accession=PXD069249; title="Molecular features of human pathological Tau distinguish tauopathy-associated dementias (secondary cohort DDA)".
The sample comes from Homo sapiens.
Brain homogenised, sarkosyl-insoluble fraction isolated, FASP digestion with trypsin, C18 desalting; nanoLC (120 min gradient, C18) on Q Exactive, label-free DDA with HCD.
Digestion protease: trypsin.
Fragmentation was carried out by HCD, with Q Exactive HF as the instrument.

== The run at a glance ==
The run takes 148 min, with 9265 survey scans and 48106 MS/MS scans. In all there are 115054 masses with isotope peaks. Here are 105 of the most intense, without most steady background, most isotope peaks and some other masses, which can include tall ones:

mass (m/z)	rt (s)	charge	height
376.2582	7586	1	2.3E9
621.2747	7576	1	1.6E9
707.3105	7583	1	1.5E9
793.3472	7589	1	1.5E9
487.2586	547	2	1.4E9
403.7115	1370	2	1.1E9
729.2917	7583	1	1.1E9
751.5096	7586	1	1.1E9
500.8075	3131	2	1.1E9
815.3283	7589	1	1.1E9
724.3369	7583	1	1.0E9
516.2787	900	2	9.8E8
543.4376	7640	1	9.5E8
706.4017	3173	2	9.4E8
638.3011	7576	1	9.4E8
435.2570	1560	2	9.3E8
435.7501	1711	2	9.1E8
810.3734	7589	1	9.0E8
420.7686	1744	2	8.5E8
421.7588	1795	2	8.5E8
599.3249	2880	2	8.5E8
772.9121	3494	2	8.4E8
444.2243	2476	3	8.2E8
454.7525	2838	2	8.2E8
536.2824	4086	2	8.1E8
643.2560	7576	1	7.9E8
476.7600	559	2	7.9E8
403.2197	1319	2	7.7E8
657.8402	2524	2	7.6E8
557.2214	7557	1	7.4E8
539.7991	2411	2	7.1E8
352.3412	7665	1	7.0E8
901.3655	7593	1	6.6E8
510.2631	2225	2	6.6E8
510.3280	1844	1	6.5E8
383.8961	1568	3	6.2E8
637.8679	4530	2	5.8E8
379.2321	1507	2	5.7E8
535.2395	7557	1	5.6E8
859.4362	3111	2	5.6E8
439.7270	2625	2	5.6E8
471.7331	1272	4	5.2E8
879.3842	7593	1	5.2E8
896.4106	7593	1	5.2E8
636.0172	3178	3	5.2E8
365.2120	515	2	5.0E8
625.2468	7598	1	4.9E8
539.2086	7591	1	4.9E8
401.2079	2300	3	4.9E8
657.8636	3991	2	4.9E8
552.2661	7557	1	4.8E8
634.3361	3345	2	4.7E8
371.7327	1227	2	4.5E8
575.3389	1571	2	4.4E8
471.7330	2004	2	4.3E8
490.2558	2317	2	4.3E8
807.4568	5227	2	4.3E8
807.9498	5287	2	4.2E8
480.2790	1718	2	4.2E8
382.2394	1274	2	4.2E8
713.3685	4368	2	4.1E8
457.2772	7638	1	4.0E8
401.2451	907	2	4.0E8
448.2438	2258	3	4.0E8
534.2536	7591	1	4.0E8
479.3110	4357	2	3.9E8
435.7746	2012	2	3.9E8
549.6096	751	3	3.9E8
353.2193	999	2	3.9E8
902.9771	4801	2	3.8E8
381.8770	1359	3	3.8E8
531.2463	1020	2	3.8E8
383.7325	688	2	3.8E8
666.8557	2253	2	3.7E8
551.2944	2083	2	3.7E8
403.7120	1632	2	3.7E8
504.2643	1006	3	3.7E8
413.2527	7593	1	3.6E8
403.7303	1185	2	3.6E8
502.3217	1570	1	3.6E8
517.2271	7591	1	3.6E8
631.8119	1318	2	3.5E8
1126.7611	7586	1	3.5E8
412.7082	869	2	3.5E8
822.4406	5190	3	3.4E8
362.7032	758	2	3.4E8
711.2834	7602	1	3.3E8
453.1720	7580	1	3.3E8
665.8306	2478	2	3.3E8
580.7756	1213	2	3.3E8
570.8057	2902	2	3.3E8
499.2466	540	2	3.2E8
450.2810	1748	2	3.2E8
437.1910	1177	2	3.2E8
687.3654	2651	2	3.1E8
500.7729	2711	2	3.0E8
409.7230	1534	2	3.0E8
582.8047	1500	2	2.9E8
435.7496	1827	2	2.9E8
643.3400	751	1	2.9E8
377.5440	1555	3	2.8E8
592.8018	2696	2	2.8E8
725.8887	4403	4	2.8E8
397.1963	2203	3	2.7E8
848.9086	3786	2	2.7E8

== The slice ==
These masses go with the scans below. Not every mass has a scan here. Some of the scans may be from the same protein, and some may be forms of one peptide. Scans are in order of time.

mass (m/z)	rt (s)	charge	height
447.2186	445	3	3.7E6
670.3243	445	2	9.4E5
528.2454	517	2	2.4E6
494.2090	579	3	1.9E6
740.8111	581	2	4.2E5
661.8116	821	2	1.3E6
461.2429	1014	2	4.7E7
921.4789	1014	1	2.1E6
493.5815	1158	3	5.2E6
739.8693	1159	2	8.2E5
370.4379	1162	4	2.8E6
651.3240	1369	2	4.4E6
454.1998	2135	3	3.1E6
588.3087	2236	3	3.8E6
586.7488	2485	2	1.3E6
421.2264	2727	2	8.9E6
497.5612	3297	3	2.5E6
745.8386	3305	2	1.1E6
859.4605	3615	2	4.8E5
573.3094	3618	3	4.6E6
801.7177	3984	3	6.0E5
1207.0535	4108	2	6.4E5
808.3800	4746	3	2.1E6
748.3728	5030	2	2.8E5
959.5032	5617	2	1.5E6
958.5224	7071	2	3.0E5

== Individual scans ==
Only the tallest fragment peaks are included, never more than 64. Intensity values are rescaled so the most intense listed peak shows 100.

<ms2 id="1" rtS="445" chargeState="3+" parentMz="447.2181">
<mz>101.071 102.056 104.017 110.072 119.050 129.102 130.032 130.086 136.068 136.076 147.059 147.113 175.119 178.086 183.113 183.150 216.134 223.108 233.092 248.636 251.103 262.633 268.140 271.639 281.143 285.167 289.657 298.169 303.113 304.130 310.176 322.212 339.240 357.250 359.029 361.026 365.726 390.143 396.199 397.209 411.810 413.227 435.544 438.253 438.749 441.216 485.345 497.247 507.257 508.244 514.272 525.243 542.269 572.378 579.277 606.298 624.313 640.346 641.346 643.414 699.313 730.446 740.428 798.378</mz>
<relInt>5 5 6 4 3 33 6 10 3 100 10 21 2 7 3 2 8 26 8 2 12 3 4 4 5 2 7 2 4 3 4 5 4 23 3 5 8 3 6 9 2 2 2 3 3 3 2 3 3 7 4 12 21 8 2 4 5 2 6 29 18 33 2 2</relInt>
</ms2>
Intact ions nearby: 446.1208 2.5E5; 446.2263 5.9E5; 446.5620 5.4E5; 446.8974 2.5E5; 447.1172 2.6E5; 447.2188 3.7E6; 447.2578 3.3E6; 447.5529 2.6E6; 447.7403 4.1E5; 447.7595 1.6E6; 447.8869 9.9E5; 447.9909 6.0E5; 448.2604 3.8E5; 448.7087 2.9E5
Fragment matches:
147.113: y1
310.176: y2
397.209: y3
699.313: y5
798.378: y6
606.298: y9(2+)
285.167: b2
413.227: b3
542.269: b4
271.639: b4(2+)
129.102: y1-H2O
130.086: y1-NH3
507.257: y4-H2O
508.244: y4-NH3
268.140: b2-NH3
396.199: b3-NH3
525.243: b4-NH3
262.633: b4-H2O(2+)
624.313: b5-NH3
101.071: a1
514.272: a4
441.216: precursor-H2O(3+)
303.113: C[+71.0371]Q internal
390.143: C[+71.0371]QS internal
102.056: E immonium
136.076: Y immonium
Peptide: QRQEVC[+71.0371]QSYK
Confidence: high, 99%
Protein: Annexin A6 (ANXA6, P08133)
Further peaks fit a co-eluting peptide: YSASKPLK, charge 2, m/z 447.26; its peaks: b2 251.103, y3 357.250, y4 485.345, y5 572.378, y6 643.414, y7 730.446

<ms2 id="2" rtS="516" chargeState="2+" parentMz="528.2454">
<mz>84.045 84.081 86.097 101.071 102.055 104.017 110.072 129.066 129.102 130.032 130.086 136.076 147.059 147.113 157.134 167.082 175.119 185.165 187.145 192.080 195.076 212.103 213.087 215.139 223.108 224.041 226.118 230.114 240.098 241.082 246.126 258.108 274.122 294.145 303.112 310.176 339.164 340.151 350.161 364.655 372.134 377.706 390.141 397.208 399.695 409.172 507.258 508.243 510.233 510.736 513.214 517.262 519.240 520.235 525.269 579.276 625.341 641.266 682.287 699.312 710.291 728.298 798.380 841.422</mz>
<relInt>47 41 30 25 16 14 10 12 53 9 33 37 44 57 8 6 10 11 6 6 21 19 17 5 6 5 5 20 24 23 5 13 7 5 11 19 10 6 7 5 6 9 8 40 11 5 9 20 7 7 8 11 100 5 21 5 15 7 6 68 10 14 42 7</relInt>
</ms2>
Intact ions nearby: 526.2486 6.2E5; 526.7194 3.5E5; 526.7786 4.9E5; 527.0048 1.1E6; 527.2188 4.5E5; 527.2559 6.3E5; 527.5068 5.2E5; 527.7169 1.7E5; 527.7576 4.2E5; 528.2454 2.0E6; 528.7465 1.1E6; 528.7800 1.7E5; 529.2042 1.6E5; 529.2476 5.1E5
Relative to scan 1, this peptide measures about 284.16 Da lighter. Shared peaks include scan 1's y1, y2, y3, y5 and y6. Moved by the same mass: that scan's b4 to 258.108 (b2 here).
Fragment matches:
147.113: y1
310.176: y2
397.208: y3
525.269: y4
699.312: y5
350.161: y5(2+)
798.380: y6
399.695: y6(2+)
258.108: b2
129.102: y1-H2O
130.086: y1-NH3
507.258: y4-H2O
508.243: y4-NH3
682.287: y5-NH3
240.098: b2-H2O
241.082: b2-NH3
339.164: b3-H2O
340.151: b3-NH3
513.214: b4-H2O
641.266: b5-H2O
728.298: b6-H2O
101.071: a1
230.114: a2
519.240: precursor-H2O(2+)
246.126: VC[+71.0371]-CO internal
274.122: VC[+71.0371] internal
303.112: C[+71.0371]Q internal
372.134: C[+71.0371]QS-H2O internal
390.141: C[+71.0371]QS internal
84.045: E-H2O immonium
84.081: K-NH3 immonium
102.055: E immonium
136.076: Y immonium
Peptide: QEVC[+71.0371]QSYK
Confidence: high, 99%
Protein: Annexin A6 (ANXA6, P08133)

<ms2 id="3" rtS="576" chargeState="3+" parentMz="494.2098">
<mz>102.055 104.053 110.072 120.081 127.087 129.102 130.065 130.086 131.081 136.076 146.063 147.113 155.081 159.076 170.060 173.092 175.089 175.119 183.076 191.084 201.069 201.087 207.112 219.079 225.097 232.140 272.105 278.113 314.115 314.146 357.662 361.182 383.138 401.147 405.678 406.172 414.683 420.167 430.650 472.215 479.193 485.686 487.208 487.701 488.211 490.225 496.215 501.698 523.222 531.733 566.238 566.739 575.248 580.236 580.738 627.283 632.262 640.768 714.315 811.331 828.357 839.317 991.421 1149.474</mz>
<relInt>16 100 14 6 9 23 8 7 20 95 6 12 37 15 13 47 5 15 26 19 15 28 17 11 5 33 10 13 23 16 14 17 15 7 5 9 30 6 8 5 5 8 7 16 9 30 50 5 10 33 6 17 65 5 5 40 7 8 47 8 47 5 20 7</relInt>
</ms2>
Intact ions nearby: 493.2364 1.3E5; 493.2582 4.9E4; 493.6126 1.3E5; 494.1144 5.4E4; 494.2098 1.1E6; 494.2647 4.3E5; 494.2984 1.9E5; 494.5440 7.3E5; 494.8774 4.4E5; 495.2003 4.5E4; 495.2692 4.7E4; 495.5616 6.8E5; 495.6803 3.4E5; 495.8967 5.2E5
Fragment matches:
175.119: y1
232.140: y2
361.182: y3
490.225: y4
627.283: y5
314.146: y5(2+)
714.315: y6
357.662: y6(2+)
828.357: y7
414.683: y7(2+)
991.421: y8
496.215: y8(2+)
531.733: y9(2+)
575.248: y10(2+)
640.768: y11(2+)
201.087: b2
472.215: y4-H2O
811.331: y7-NH3
405.678: y7-H2O(2+)
406.172: y7-NH3(2+)
487.208: y8-H2O(2+)
487.701: y8-NH3(2+)
523.222: y9-NH3(2+)
566.238: y10-H2O(2+)
566.739: y10-NH3(2+)
183.076: b2-H2O
314.115: b3-H2O
401.147: b4-H2O
102.055: a1
173.092: a2
131.081: SA-CO internal
159.076: SA internal
191.084: MS-CO internal
201.069: MS-H2O internal
219.079: MS internal
225.097: SH internal
278.113: YN internal
104.053: M immonium
110.072: H immonium
136.076: Y immonium
Peptide: EAMSAYNSHEEGR
Confidence: high, 99%
Protein: Glycogen debranching enzyme (AGL, P35573)

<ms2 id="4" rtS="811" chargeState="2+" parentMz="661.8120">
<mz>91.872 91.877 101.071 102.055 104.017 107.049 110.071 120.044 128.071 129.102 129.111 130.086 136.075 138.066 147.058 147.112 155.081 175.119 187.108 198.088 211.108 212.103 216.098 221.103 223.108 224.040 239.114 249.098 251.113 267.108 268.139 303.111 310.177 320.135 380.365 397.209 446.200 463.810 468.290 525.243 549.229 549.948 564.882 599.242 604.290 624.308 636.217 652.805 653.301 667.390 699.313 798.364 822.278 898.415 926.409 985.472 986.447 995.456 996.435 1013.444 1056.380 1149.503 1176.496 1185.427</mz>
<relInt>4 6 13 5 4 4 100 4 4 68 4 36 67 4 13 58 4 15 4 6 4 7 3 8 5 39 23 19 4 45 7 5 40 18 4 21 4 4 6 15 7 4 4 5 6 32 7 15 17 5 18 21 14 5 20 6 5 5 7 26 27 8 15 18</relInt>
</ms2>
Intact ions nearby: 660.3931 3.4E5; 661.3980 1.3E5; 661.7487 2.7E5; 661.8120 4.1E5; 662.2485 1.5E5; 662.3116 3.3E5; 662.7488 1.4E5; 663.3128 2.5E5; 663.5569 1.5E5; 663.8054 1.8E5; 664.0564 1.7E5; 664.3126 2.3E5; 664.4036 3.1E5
Relative to scan 1, this peptide measures about 17.02 Da lighter. Shared peaks include scan 1's y1, y2, y3 and y5. Moved by the same mass: that scan's b2 to 268.139, b4 to 525.243.
Fragment matches:
147.112: y1
310.177: y2
397.209: y3
699.313: y5
268.139: b2
525.243: b4
624.308: b5
798.364: b6
926.409: b7
1013.444: b8
1176.496: b9
129.102: y1-H2O
130.086: y1-NH3
251.113: b2-NH3
995.456: b8-H2O
996.435: b8-NH3
898.415: a7
652.805: precursor-H2O(2+)
653.301: precursor-NH3(2+)
198.088: QS-H2O internal
216.098: QS internal
303.111: C[+71.0371]Q internal
101.071: Q immonium
102.055: E immonium
136.075: Y immonium
Peptide: [-17.0265]-QRQEVC[+71.0371]QSYK
Confidence: high, 99%
Protein: Annexin A6 (ANXA6, P08133)

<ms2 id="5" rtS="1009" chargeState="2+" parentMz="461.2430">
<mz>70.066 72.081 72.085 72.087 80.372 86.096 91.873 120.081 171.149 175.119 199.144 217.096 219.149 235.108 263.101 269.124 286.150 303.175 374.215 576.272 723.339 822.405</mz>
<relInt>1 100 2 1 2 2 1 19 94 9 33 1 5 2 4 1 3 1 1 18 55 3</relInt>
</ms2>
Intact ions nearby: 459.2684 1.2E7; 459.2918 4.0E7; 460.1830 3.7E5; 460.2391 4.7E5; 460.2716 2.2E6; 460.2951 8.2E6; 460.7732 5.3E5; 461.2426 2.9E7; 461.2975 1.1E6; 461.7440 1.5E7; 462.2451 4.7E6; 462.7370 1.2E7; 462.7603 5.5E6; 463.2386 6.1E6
Fragment matches:
175.119: y1
303.175: y2
374.215: y3
576.272: y5
723.339: y6
822.405: y7
199.144: b2
286.150: y2-NH3
171.149: a2
235.108: FD-CO internal
263.101: FD internal
72.081: V immonium
120.081: F immonium
Peptide: VVFDSAQR
Confidence: high, 99%
Protein: Acylamino-acid-releasing enzyme (APEH, P13798)

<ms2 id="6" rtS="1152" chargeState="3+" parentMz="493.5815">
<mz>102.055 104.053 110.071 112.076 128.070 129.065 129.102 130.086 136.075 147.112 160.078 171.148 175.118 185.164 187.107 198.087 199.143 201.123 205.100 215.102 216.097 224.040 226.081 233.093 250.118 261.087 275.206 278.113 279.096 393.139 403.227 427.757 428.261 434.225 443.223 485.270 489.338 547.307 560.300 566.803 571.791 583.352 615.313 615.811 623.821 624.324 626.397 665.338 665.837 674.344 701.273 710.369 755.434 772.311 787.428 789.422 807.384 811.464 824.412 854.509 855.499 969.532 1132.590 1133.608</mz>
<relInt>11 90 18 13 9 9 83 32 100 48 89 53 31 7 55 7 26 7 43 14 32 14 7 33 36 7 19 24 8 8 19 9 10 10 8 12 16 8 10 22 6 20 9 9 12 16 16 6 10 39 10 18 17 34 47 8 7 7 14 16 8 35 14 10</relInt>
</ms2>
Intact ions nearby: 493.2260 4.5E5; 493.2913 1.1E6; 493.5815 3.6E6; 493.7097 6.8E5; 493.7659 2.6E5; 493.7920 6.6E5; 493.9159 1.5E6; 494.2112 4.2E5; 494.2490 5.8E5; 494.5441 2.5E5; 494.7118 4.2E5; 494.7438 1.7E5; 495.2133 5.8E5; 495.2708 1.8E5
Fragment matches:
147.112: y1
275.206: y2
489.338: y4
626.397: y5
755.434: y6
854.509: y7
427.757: y7(2+)
969.532: y8
485.270: y8(2+)
1132.590: y9
566.803: y9(2+)
623.821: y10(2+)
674.344: y11(2+)
233.093: b2
129.102: y1-H2O
130.086: y1-NH3
615.313: y10-NH3(2+)
665.338: y11-H2O(2+)
665.837: y11-NH3(2+)
205.100: a2
187.107: DV-CO internal
198.087: TN-H2O internal
215.102: DV internal
216.097: TN internal
279.096: YD internal
393.139: NYD internal
102.055: E immonium
104.053: M immonium
110.071: H immonium
136.075: Y immonium
615.811: y10-NH3(2+) isotope
624.324: y10(2+) isotope
Peptide: MTNYDVEHTIKK
Confidence: high, 99%
Protein: Annexin A6 (ANXA6, P08133)
Further peaks fit a co-eluting peptide: YNYIEGTK, charge 2, m/z 494.24; its peaks: b2 278.113, y4 434.225, y5 547.307, y6 710.369, y7 824.412

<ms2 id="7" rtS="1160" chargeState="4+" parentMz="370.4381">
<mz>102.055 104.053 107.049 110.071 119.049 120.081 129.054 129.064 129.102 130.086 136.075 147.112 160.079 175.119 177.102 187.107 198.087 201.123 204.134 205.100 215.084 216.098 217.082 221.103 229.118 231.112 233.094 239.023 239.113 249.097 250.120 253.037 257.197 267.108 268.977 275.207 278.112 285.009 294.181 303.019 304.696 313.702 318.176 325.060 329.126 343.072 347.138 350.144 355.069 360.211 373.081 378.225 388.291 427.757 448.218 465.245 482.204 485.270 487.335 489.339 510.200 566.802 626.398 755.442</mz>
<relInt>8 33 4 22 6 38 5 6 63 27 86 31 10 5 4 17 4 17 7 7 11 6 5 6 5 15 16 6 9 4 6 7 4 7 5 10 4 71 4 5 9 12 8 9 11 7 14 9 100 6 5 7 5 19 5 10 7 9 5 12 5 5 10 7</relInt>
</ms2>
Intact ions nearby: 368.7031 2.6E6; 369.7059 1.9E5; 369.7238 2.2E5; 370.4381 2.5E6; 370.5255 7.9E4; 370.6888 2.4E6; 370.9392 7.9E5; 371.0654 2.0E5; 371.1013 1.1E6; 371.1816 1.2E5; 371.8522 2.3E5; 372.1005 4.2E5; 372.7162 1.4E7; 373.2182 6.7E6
The same neutral mass as scan 6, at another charge and at about the same time. The peaks in common include that scan's y1, y2, y4, y5, y6, y7(2+), y8(2+) and y9(2+).
Fragment matches:
147.112: y1
275.207: y2
388.291: y3
489.339: y4
626.398: y5
313.702: y5(2+)
755.442: y6
378.225: y6(2+)
427.757: y7(2+)
485.270: y8(2+)
566.802: y9(2+)
233.094: b2
347.138: b3
510.200: b4
129.102: y1-H2O
130.086: y1-NH3
257.197: y2-H2O
304.696: y5-H2O(2+)
215.084: b2-H2O
329.126: b3-H2O
205.100: a2
482.204: a4
198.087: TN-H2O internal
201.123: VE-CO internal
216.098: TN internal
221.103: HT-H2O internal
229.118: VE internal
239.113: HT internal
249.097: EH-H2O internal
250.120: NY-CO internal
267.108: EH internal
278.112: NY internal
102.055: E immonium
104.053: M immonium
110.071: H immonium
136.075: Y immonium
Peptide: MTNYDVEHTIKK
Confidence: high, 99%
Protein: Annexin A6 (ANXA6, P08133)

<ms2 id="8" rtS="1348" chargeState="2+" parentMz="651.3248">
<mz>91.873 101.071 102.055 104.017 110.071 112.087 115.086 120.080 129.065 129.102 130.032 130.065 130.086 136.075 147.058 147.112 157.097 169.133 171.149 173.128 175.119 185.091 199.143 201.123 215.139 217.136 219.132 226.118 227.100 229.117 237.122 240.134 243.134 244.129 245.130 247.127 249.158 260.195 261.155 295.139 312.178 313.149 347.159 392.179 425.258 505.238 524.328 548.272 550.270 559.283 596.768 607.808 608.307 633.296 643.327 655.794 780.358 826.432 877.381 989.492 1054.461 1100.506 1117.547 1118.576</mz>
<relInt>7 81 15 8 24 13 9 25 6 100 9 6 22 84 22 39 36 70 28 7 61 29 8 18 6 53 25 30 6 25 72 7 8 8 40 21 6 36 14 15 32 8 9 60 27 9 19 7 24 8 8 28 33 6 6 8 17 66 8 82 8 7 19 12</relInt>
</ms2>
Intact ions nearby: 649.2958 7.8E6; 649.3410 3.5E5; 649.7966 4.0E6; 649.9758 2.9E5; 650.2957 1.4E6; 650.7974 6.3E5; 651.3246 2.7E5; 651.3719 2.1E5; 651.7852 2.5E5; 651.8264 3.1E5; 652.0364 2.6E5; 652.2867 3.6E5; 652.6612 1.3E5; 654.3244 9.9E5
Fragment matches:
175.119: y1
312.178: y2
425.258: y3
524.328: y4
826.432: y6
989.492: y7
1117.547: y8
559.283: y8(2+)
607.808: y9(2+)
185.091: b2
313.149: b3
877.381: b7
295.139: b3-H2O
157.097: a2
101.071: Q immonium
110.071: H immonium
112.087: R-NH3 immonium
136.075: Y immonium
608.307: y9(2+) isotope
Peptide: SPQYC[+71.0371]QVIHR
Confidence: high, 99%
Protein: Methanethiol oxidase (SELENBP1, Q13228)

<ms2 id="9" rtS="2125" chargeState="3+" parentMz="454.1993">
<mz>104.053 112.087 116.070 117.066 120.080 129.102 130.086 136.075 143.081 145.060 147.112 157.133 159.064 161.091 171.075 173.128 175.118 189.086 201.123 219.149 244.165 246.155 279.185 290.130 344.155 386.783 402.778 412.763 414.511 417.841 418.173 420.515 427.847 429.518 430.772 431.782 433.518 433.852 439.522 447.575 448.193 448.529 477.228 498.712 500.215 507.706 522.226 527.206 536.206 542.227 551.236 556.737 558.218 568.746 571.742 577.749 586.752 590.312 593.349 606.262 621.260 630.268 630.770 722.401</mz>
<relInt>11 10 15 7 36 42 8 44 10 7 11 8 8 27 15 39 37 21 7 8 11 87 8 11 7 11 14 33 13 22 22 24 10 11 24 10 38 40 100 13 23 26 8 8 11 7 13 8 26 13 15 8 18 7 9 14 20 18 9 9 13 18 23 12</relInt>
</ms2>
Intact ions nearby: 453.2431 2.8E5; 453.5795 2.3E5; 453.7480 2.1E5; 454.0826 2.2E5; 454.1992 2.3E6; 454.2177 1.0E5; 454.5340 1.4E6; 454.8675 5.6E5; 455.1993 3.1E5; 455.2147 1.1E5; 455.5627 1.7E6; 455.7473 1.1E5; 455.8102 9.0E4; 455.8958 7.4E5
Fragment matches:
175.118: y1
246.155: y2
551.236: y10(2+)
586.752: y11(2+)
630.268: y12(2+)
420.515: y12(3+)
189.086: b2
498.712: y9-H2O(2+)
542.227: y10-H2O(2+)
577.749: y11-H2O(2+)
621.260: y12-H2O(2+)
171.075: b2-H2O
161.091: a2
448.193: precursor-H2O(3+)
112.087: R-NH3 immonium
448.529: precursor-H2O(3+) isotope
630.770: y12(2+) isotope
Peptide: TSASIGSLC[+71.0371]ADAR + a calcium ion in place of two protons (+37.947 Da) (site open)
Confidence: very low, 35%
Protein: Myelin proteolipid protein (PLP1, P60201), if the peptide is right

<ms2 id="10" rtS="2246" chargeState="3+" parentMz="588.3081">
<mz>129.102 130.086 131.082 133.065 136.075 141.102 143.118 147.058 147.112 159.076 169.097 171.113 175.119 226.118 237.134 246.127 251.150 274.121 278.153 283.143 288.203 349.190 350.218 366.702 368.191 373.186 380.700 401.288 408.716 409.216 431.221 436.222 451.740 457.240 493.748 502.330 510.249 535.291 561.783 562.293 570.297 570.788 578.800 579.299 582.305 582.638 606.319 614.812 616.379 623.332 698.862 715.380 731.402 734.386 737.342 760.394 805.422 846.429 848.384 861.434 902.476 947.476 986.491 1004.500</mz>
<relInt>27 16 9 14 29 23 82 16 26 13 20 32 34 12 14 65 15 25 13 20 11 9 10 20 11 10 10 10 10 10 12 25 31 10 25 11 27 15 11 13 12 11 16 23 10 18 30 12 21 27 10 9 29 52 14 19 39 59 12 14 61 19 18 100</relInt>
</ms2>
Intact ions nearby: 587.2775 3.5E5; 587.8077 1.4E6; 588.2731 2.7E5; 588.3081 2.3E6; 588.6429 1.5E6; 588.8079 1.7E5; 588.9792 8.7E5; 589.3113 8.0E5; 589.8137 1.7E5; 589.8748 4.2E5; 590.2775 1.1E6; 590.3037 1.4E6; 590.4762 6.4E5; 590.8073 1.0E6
Fragment matches:
147.112: y1
278.153: y2
349.190: y3
436.222: y4
535.291: y5
734.386: y8
805.422: y9
902.476: y10
451.740: y10(2+)
570.788: y12(2+)
274.121: b2
373.186: b3
510.249: b4
623.332: b5
760.394: b6
380.700: b6(2+)
861.434: b7
431.221: b7(2+)
579.299: b11(2+)
614.812: b12(2+)
129.102: y1-H2O
130.086: y1-NH3
986.491: y11-NH3
493.748: y11-NH3(2+)
561.783: y12-H2O(2+)
570.297: b11-H2O(2+)
698.862: b14-H2O(2+)
147.058: a1
246.127: a2
582.305: precursor-H2O(3+)
582.638: precursor-NH3(3+)
131.082: SA-CO internal
141.102: PA-CO internal
143.118: AV-CO internal
159.076: SA internal
169.097: PA internal
171.113: AV internal
226.118: PAG internal
237.134: VH internal
251.150: HI internal
350.218: VHI internal
368.191: PAGAA internal
Peptide: C[+71.0371]VVHIHTPAGAAVSAMK
Confidence: high, 99%
Protein: Alpha-adducin (ADD1, P35611)

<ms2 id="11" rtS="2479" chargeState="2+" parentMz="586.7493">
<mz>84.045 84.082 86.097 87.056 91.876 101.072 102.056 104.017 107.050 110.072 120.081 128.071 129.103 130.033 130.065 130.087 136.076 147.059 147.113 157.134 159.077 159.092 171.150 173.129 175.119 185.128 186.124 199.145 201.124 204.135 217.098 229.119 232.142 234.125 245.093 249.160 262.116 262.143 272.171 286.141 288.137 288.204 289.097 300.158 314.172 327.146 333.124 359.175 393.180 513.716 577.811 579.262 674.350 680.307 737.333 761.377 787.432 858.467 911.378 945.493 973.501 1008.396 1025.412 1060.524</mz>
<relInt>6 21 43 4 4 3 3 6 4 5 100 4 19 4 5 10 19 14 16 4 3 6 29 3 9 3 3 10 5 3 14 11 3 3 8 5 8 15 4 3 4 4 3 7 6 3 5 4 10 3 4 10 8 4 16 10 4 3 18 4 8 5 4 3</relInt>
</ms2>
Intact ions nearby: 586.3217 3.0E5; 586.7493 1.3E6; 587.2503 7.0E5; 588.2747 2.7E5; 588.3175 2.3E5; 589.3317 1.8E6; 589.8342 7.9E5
Fragment matches:
147.113: y1
262.143: y2
393.180: y3
579.262: y4
680.307: y5
737.333: y6
911.378: y7
1025.412: y8
262.116: b2
129.103: y1-H2O
130.087: y1-NH3
1008.396: y8-NH3
245.093: b2-NH3
234.125: a2
333.124: C[+71.0371]GT internal
84.082: K-NH3 immonium
87.056: N immonium
120.081: F immonium
159.092: W immonium
Peptide: FNC[+71.0371]GTWMDK
Confidence: high, 99%
Protein: Glycogen debranching enzyme (AGL, P35573)
Further peaks fit a co-eluting peptide: VVDALGNAIDGK, charge 2, m/z 586.32; its peaks: b2 199.145, y2 204.135, b3 314.172, y7 674.350, y8 787.432, y9 858.467, y10 973.501

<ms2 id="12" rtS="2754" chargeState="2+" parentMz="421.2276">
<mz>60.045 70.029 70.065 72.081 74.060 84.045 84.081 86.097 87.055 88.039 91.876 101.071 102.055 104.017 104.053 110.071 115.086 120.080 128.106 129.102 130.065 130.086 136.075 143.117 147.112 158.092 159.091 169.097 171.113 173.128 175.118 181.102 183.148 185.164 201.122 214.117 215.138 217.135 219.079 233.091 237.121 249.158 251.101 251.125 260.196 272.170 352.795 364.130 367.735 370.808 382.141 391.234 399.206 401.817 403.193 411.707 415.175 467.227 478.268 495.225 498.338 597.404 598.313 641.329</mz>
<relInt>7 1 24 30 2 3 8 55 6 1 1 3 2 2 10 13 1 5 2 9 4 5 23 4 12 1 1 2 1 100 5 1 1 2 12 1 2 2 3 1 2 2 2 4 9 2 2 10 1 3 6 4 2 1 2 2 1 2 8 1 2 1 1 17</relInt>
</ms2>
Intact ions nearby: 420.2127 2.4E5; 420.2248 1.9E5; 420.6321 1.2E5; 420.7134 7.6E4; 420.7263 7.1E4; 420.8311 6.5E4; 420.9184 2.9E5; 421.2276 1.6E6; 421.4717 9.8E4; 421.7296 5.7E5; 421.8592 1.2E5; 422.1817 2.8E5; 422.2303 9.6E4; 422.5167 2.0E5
Fragment matches:
147.112: y1
260.196: y2
391.234: y3
478.268: y4
641.329: y5
201.122: b2
129.102: y1-H2O
130.086: y1-NH3
60.045: a1
173.128: a2
219.079: SM internal
233.091: YS-H2O internal
251.101: YS internal
364.130: YSM-H2O internal
382.141: YSM internal
495.225: LYSM internal
84.081: K-NH3 immonium
86.097: L/I immonium
104.053: M immonium
136.075: Y immonium
Peptide: SLYSMIK
Confidence: high, 99%
Protein: Annexin A6 (ANXA6, P08133) (or a close relative)

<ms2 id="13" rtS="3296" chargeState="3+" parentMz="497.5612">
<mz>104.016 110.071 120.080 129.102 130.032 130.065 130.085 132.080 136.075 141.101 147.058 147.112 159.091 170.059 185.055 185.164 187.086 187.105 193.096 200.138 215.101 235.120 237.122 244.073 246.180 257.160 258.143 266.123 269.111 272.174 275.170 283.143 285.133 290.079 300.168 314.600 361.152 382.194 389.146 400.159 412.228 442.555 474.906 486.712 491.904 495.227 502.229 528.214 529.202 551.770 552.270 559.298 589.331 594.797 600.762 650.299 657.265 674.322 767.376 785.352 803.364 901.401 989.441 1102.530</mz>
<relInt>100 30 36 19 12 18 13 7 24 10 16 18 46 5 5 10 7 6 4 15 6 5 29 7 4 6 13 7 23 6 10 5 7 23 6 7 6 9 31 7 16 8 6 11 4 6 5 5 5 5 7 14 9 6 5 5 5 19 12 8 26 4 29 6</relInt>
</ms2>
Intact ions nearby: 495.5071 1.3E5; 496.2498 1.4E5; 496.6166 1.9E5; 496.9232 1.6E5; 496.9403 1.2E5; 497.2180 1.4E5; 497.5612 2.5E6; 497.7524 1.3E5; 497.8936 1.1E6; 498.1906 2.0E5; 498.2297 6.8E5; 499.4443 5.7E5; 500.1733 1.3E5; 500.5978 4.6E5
Fragment matches:
147.112: y1
275.170: y2
412.228: y3
559.298: y4
674.322: y5
803.364: y6
989.441: y7
495.227: y7(2+)
1102.530: y8
551.770: y8(2+)
290.079: b2
389.146: b3
502.229: b4
129.102: y1-H2O
130.085: y1-NH3
257.160: y2-H2O
258.143: y2-NH3
785.352: y6-H2O
486.712: y7-NH3(2+)
650.299: y10-NH3(2+)
147.058: a1
361.152: a3
187.105: DV-CO internal
215.101: DV internal
266.123: HQ internal
272.174: LW-CO internal
285.133: FH internal
300.168: LW internal
400.159: DFH internal
528.214: DFHQ internal
529.202: EDFH internal
110.071: H immonium
120.080: F immonium
159.091: W immonium
552.270: y8(2+) isotope
Peptide: C[+71.0371]DVLWEDFHQK
Confidence: high, 99%
Protein: Amphiphysin (AMPH, P49418)

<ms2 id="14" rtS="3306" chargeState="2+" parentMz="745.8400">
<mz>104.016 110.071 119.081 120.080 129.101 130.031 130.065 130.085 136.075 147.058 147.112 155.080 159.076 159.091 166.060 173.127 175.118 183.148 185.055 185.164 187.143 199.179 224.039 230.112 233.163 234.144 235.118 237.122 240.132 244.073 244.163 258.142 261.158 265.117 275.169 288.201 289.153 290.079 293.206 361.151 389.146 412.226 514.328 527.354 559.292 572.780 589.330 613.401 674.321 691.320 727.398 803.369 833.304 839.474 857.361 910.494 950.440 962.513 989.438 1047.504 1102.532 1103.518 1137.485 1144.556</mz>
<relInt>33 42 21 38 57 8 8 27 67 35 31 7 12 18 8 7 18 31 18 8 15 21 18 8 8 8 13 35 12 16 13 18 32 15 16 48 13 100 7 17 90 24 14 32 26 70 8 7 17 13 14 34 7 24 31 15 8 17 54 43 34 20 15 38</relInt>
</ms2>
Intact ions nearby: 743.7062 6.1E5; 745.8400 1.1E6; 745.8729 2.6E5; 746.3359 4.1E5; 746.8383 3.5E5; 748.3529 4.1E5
The same neutral mass as scan 13, in a different charge state and at about the same time. Shared peaks include scan 13's y1, y2, y3, y4, y5, y6, y7 and y8.
Fragment matches:
147.112: y1
275.169: y2
412.226: y3
559.292: y4
674.321: y5
803.369: y6
989.438: y7
1102.532: y8
290.079: b2
389.146: b3
129.101: y1-H2O
130.085: y1-NH3
258.142: y2-NH3
147.058: a1
361.151: a3
110.071: H immonium
120.080: F immonium
159.091: W immonium
Peptide: C[+71.0371]DVLWEDFHQK
Confidence: high, 99%
Protein: Amphiphysin (AMPH, P49418)

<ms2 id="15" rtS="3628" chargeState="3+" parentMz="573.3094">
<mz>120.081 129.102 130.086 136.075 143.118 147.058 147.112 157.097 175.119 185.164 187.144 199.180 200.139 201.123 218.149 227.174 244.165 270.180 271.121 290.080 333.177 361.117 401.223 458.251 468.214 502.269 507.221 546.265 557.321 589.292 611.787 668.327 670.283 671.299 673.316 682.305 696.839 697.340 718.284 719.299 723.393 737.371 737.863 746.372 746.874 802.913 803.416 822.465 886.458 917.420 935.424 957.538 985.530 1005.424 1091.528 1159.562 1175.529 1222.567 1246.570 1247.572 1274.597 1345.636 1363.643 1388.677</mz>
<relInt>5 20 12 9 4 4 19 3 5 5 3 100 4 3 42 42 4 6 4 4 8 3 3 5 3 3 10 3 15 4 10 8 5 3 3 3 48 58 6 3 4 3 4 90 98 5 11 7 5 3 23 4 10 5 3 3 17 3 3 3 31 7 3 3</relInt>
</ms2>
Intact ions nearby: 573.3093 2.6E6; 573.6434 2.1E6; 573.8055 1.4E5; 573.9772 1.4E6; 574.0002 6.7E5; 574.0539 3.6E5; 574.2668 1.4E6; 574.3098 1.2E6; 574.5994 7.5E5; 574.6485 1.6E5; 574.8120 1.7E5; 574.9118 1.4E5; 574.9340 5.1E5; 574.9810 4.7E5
Fragment matches:
147.112: y1
218.149: y2
333.177: y3
507.221: y4
670.283: y5
935.424: y8
468.214: y8(2+)
1091.528: y9
546.265: y9(2+)
1222.567: y10
611.787: y10(2+)
668.327: y11(2+)
696.839: y12(2+)
746.372: y13(2+)
802.913: y14(2+)
227.174: b2
129.102: y1-H2O
130.086: y1-NH3
200.139: y2-H2O
201.123: y2-NH3
917.420: y8-H2O
737.371: y13-H2O(2+)
737.863: y13-NH3(2+)
199.180: a2
157.097: VG internal
270.180: IVG internal
290.080: C[+71.0371]D internal
361.117: C[+71.0371]DA internal
401.223: VGLM internal
458.251: GLMR internal
718.284: PPAYC[+71.0371]D internal
136.075: Y immonium
697.340: y12(2+) isotope
746.874: y13(2+) isotope
Peptide: LIVGLMRPPAYC[+71.0371]DAK
Confidence: high, 99%
Protein: Annexin A6 (ANXA6, P08133)

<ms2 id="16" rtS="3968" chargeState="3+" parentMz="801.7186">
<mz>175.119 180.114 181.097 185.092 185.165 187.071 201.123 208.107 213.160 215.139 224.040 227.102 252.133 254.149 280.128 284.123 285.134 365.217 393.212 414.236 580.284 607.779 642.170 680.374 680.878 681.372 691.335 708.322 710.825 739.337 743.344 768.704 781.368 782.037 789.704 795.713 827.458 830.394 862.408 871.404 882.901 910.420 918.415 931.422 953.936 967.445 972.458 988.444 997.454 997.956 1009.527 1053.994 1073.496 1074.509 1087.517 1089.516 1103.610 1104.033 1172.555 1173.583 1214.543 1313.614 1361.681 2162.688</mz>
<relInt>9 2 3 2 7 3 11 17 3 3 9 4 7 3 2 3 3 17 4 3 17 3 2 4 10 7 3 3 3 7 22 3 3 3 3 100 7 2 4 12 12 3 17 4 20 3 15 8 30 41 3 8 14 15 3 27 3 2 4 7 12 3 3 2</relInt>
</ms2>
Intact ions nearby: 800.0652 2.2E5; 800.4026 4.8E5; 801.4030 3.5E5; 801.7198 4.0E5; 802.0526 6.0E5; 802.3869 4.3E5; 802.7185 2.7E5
Fragment matches:
175.119: y1
580.284: y5
743.344: y6
871.404: y7
972.458: y8
1073.496: y9
1172.555: y10
710.825: y12(2+)
739.337: y13(2+)
882.901: y15(2+)
918.415: y16(2+)
953.936: y17(2+)
997.454: y18(2+)
1053.994: y19(2+)
1089.516: y20(2+)
988.444: y18-H2O(2+)
208.107: b2-H2O
280.128: b3-NH3
393.212: b4-NH3
1214.543: b12-NH3
1313.614: b13-NH3
795.713: precursor-H2O(3+)
201.123: LS internal
997.956: y18(2+) isotope
Peptide: QPALSAAC[+71.0371]LGPEVTTQYGGQYR + a sodium ion in place of a proton (+21.982 Da) (site open)
Confidence: fairly high, 90%
Protein: Acylamino-acid-releasing enzyme (APEH, P13798)

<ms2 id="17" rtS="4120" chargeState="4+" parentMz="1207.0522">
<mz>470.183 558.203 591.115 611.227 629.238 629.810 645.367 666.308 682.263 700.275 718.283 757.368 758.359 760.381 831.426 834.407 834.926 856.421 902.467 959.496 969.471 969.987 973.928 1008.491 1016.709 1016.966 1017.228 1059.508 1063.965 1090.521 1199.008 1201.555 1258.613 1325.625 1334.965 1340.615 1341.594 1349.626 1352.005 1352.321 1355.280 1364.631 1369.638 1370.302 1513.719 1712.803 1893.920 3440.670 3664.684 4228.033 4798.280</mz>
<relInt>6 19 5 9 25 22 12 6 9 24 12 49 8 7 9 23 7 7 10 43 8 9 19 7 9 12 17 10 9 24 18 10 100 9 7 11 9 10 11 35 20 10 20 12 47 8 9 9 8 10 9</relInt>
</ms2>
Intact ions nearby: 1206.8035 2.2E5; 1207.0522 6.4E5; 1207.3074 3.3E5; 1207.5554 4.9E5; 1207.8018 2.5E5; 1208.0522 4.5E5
Fragment matches: none
Peptide: no peptide assigned

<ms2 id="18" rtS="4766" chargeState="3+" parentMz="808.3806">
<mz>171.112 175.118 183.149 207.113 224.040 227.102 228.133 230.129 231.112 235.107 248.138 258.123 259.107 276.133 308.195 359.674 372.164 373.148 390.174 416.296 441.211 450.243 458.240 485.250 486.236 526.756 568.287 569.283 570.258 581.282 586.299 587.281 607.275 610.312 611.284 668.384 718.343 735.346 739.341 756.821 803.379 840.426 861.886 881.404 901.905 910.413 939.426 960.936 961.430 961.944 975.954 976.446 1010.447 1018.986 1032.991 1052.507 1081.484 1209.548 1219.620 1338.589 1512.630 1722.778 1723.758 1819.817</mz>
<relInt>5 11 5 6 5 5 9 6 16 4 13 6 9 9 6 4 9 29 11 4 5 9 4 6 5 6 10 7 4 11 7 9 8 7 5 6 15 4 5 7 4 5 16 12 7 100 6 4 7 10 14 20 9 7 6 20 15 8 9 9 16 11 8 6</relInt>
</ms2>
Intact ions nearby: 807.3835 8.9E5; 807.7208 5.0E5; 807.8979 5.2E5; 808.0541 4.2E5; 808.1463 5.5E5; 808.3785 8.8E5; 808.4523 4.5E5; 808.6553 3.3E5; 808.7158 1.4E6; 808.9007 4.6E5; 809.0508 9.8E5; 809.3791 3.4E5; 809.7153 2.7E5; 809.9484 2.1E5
Fragment matches:
175.118: y1
450.243: y3
581.282: y4
718.343: y5
359.674: y5(2+)
881.404: y6
441.211: y6(2+)
1010.447: y7
1081.484: y8
1209.548: y9
1338.589: y10
1512.630: y11
756.821: y11(2+)
1722.778: y13
861.886: y13(2+)
1819.817: y14
910.413: y14(2+)
960.936: y15(2+)
276.133: b2
390.174: b3
901.905: y14-NH3(2+)
258.123: b2-H2O
259.107: b2-NH3
372.164: b3-H2O
373.148: b3-NH3
485.250: b4-H2O
486.236: b4-NH3
586.299: b5-H2O
587.281: b5-NH3
248.138: a2
228.133: NL internal
308.195: PPI internal
611.284: PPIC[+71.0371]E internal
739.341: PPIC[+71.0371]EQ internal
961.430: y15(2+) isotope
Peptide: QFNLTPPIC[+71.0371]EQAEYHMFQR
Confidence: high, 99%
Protein: Voltage-gated potassium channel subunit beta-2 (KCNAB2, Q13303)

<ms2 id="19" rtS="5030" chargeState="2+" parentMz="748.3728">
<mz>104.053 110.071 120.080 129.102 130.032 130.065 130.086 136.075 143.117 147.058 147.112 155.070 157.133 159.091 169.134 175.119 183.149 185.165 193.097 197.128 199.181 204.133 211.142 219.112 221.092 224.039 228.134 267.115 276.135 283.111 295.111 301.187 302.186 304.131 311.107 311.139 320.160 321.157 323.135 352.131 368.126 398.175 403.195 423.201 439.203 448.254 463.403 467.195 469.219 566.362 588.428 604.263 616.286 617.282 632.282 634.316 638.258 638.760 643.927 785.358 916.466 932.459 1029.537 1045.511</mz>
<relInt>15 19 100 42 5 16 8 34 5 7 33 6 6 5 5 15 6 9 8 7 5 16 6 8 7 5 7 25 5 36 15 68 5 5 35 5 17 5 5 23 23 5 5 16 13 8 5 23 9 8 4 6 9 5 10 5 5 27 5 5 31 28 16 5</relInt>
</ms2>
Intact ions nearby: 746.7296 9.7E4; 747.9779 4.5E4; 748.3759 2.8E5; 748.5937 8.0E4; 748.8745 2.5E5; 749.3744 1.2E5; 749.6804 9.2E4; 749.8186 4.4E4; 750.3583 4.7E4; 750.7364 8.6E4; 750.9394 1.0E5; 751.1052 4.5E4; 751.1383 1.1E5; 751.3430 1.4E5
Fragment matches:
147.112: y1
204.133: y2
301.187: y3
448.254: y4
916.466: y8
311.107: b2
368.126: b3
467.195: b4
129.102: y1-H2O
130.086: y1-NH3
403.195: b4-CH4SO
283.111: a2
183.149: LP-CO internal
193.097: YG-CO internal
211.142: LP internal
219.112: AF internal
221.092: YG internal
320.160: YGV internal
469.219: PWNA internal
616.286: PWNAF internal
104.053: M immonium
120.080: F immonium
136.075: Y immonium
159.091: W immonium
Peptide: M[+15.9949]YGVLPWNAFPGK
Confidence: high, 99%
Protein: Myelin proteolipid protein (PLP1, P60201)

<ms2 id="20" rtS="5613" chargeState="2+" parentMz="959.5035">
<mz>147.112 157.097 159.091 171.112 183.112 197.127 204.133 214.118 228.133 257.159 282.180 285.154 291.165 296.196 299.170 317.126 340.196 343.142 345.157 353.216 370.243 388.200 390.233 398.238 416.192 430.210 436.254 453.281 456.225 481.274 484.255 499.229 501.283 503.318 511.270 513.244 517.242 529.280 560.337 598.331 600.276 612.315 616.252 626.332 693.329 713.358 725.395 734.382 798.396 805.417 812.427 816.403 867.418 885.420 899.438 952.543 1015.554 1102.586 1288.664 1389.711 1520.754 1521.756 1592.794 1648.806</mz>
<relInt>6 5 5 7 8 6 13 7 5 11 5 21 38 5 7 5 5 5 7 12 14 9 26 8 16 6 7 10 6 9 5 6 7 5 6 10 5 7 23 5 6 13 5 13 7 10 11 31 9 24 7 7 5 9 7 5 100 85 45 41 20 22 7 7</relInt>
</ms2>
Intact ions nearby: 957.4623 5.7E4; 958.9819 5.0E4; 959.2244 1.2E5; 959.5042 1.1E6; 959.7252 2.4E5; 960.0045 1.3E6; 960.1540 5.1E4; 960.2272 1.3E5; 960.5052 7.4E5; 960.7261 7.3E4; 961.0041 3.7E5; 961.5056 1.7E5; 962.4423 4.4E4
Fragment matches:
147.112: y1
204.133: y2
291.165: y3
390.233: y4
503.318: y5
560.337: y6
734.382: y7
805.417: y8
1015.554: y10
1102.586: y11
1288.664: y12
1389.711: y13
1520.754: y14
1648.806: y16
171.112: b2
398.238: b5
529.280: b6
816.403: b8
511.270: b6-H2O
612.315: b7-H2O
798.396: b8-H2O
885.420: b9-H2O
370.243: a5
501.283: a6
157.097: GV internal
214.118: GVG internal
228.133: VGA internal
282.180: PLA internal
285.154: GVGA internal
345.157: C[+71.0371]GI internal
416.192: LAC[+71.0371]G internal
456.225: PLAC[+71.0371] internal
484.255: WSPL internal
513.244: PLAC[+71.0371]G internal
626.332: PLAC[+71.0371]GI internal
159.091: W immonium
1521.756: y14 isotope
Peptide: IGVGAMTWSPLAC[+71.0371]GIVSGK
Confidence: high, 99%
Protein: Voltage-gated potassium channel subunit beta-2 (KCNAB2, Q13303)

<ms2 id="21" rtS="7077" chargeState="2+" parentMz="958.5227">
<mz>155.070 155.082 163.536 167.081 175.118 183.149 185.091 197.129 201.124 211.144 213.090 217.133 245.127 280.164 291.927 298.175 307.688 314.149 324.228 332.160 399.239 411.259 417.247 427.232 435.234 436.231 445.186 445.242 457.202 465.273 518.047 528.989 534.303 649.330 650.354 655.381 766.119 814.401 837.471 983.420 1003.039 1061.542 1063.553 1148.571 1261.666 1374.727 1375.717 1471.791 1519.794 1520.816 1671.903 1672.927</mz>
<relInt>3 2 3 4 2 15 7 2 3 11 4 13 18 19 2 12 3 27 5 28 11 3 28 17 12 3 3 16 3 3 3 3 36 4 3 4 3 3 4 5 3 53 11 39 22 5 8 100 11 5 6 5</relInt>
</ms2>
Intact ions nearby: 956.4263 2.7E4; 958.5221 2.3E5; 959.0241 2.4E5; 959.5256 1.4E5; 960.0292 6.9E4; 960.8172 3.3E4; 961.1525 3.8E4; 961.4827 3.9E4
Fragment matches:
175.118: y1
435.234: y3
534.303: y4
649.330: y5
1061.542: y9
1148.571: y10
1261.666: y11
1374.727: y12
1471.791: y13
1671.903: y15
245.127: b2
332.160: b3
445.242: b4
655.381: b6
314.149: b3-H2O
427.232: b4-H2O
217.133: a2
417.247: a4
167.081: PS-H2O internal
183.149: LP-CO internal
185.091: PS internal
197.129: VP internal
201.124: SL internal
211.144: LP internal
280.164: PSL-H2O internal
298.175: PSL internal
324.228: LPI internal
411.259: SLPI internal
Peptide: FPSLPILSPALMDVPYR
Confidence: high, 99%
Protein: Glycogen debranching enzyme (AGL, P35573)

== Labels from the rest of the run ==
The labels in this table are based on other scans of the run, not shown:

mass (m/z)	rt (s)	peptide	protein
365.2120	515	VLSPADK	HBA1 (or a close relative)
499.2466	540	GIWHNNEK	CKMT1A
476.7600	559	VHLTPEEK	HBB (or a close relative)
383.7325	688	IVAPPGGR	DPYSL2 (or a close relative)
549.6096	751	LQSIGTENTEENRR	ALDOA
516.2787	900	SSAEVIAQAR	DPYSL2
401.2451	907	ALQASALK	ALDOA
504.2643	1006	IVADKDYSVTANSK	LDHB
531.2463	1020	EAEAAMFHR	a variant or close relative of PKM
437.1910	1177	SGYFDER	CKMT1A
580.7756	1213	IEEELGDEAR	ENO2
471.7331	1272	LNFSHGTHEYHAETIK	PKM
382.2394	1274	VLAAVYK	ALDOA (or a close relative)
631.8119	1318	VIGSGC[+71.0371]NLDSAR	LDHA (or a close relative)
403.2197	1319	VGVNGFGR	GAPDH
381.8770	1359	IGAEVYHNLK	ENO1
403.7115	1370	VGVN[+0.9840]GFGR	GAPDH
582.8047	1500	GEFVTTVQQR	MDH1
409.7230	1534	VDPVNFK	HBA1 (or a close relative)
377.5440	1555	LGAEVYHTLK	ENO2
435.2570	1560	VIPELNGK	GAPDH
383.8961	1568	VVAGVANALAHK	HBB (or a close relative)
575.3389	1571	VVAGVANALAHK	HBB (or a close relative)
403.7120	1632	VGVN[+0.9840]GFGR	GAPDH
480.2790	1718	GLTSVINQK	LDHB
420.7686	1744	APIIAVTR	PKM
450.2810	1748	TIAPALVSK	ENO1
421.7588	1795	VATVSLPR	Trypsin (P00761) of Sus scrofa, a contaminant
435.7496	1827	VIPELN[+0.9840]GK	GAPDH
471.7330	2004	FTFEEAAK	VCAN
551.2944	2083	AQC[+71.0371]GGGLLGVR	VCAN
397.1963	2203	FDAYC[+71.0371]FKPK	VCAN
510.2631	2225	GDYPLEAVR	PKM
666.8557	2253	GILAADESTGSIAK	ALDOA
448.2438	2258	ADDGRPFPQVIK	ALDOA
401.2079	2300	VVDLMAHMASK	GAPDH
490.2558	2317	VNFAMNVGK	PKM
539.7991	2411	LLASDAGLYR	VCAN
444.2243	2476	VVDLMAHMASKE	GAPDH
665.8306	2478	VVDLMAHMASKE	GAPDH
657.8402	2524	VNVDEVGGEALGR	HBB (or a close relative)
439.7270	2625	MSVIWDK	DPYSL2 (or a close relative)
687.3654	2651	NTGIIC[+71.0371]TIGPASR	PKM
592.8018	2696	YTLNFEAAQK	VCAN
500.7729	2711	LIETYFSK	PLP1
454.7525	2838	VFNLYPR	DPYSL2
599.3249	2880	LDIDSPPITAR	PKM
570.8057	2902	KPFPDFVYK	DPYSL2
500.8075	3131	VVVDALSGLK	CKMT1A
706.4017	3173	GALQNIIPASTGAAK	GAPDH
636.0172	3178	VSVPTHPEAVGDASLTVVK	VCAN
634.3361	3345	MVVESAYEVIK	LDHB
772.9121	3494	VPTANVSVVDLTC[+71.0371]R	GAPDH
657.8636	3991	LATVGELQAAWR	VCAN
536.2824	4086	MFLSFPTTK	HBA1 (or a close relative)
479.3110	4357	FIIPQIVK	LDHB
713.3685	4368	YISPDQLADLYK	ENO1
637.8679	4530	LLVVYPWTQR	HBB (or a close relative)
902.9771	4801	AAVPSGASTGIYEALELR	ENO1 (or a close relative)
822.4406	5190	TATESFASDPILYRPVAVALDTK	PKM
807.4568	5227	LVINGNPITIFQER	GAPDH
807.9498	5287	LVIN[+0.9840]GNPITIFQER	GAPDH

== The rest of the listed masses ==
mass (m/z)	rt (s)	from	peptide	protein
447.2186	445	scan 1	QRQEVC[+71.0371]QSYK	ANXA6
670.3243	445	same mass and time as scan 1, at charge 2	QRQEVC[+71.0371]QSYK	ANXA6
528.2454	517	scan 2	QEVC[+71.0371]QSYK	ANXA6
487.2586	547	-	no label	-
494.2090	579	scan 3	EAMSAYNSHEEGR	AGL
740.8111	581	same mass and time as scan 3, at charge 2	EAMSAYNSHEEGR	AGL
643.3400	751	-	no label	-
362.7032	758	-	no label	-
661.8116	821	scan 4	[-17.0265]-QRQEVC[+71.0371]QSYK	ANXA6
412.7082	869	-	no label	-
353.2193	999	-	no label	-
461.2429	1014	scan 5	VVFDSAQR	APEH
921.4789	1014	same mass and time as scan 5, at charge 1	VVFDSAQR	APEH
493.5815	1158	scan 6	MTNYDVEHTIKK	ANXA6
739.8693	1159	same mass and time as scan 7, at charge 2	MTNYDVEHTIKK	ANXA6
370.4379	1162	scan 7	MTNYDVEHTIKK	ANXA6
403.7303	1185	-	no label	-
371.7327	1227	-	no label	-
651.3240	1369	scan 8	SPQYC[+71.0371]QVIHR	SELENBP1
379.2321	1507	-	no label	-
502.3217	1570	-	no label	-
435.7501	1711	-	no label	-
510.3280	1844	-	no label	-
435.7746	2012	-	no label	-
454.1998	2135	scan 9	TSASIGSLC[+71.0371]ADAR plus a calcium ion in place of two protons (+37.947 Da), site not determined (only a guess)	PLP1, if the peptide is right
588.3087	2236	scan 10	C[+71.0371]VVHIHTPAGAAVSAMK	ADD1
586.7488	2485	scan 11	FNC[+71.0371]GTWMDK	AGL
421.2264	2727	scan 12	SLYSMIK	ANXA6 (or a close relative)
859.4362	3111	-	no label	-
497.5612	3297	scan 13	C[+71.0371]DVLWEDFHQK	AMPH
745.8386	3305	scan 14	C[+71.0371]DVLWEDFHQK	AMPH
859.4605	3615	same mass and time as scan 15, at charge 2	LIVGLMRPPAYC[+71.0371]DAK	ANXA6
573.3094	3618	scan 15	LIVGLMRPPAYC[+71.0371]DAK	ANXA6
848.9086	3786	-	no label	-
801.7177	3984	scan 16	QPALSAAC[+71.0371]LGPEVTTQYGGQYR, carrying a sodium ion in place of a proton (+21.982 Da) at an undetermined site	APEH
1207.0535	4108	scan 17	no label	-
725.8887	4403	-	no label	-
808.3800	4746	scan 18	QFNLTPPIC[+71.0371]EQAEYHMFQR	KCNAB2
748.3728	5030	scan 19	M[+15.9949]YGVLPWNAFPGK	PLP1
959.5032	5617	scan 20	IGVGAMTWSPLAC[+71.0371]GIVSGK	KCNAB2
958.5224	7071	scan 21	FPSLPILSPALMDVPYR	AGL
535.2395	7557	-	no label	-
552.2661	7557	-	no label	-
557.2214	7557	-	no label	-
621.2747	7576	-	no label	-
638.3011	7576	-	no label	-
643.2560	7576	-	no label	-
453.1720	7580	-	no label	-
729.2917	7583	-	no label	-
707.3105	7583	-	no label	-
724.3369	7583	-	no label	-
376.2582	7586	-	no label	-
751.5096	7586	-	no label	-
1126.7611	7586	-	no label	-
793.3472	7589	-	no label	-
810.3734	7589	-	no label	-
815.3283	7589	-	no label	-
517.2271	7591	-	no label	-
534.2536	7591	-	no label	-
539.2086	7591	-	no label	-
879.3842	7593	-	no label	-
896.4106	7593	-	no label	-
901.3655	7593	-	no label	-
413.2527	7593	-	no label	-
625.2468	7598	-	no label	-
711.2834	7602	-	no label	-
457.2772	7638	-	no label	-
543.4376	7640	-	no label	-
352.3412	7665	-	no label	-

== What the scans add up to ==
- Scans 1, 2, 4, 6, 7, 12 and 15: 5 peptides of Annexin A6 (ANXA6, P08133). These scans cover residues 54-63, 85-99, 300-306 and 569-580 of its 673 residues. 1 of the peptides could also come from a close relative.
- Scans 3, 11 and 21: 3 peptides of Glycogen debranching enzyme (AGL, P35573). These scans cover residues 579-591, 1053-1069 and 1254-1262 of its 1532 residues.
- Scans 5 and 16: 2 peptides of Acylamino-acid-releasing enzyme (APEH, P13798). These scans cover residues 23-44 and 376-383 of its 732 residues.
- Scans 18 and 20: 2 peptides of Voltage-gated potassium channel subunit beta-2 (KCNAB2, Q13303). These scans cover residues 204-222 and 236-254 of its 367 residues.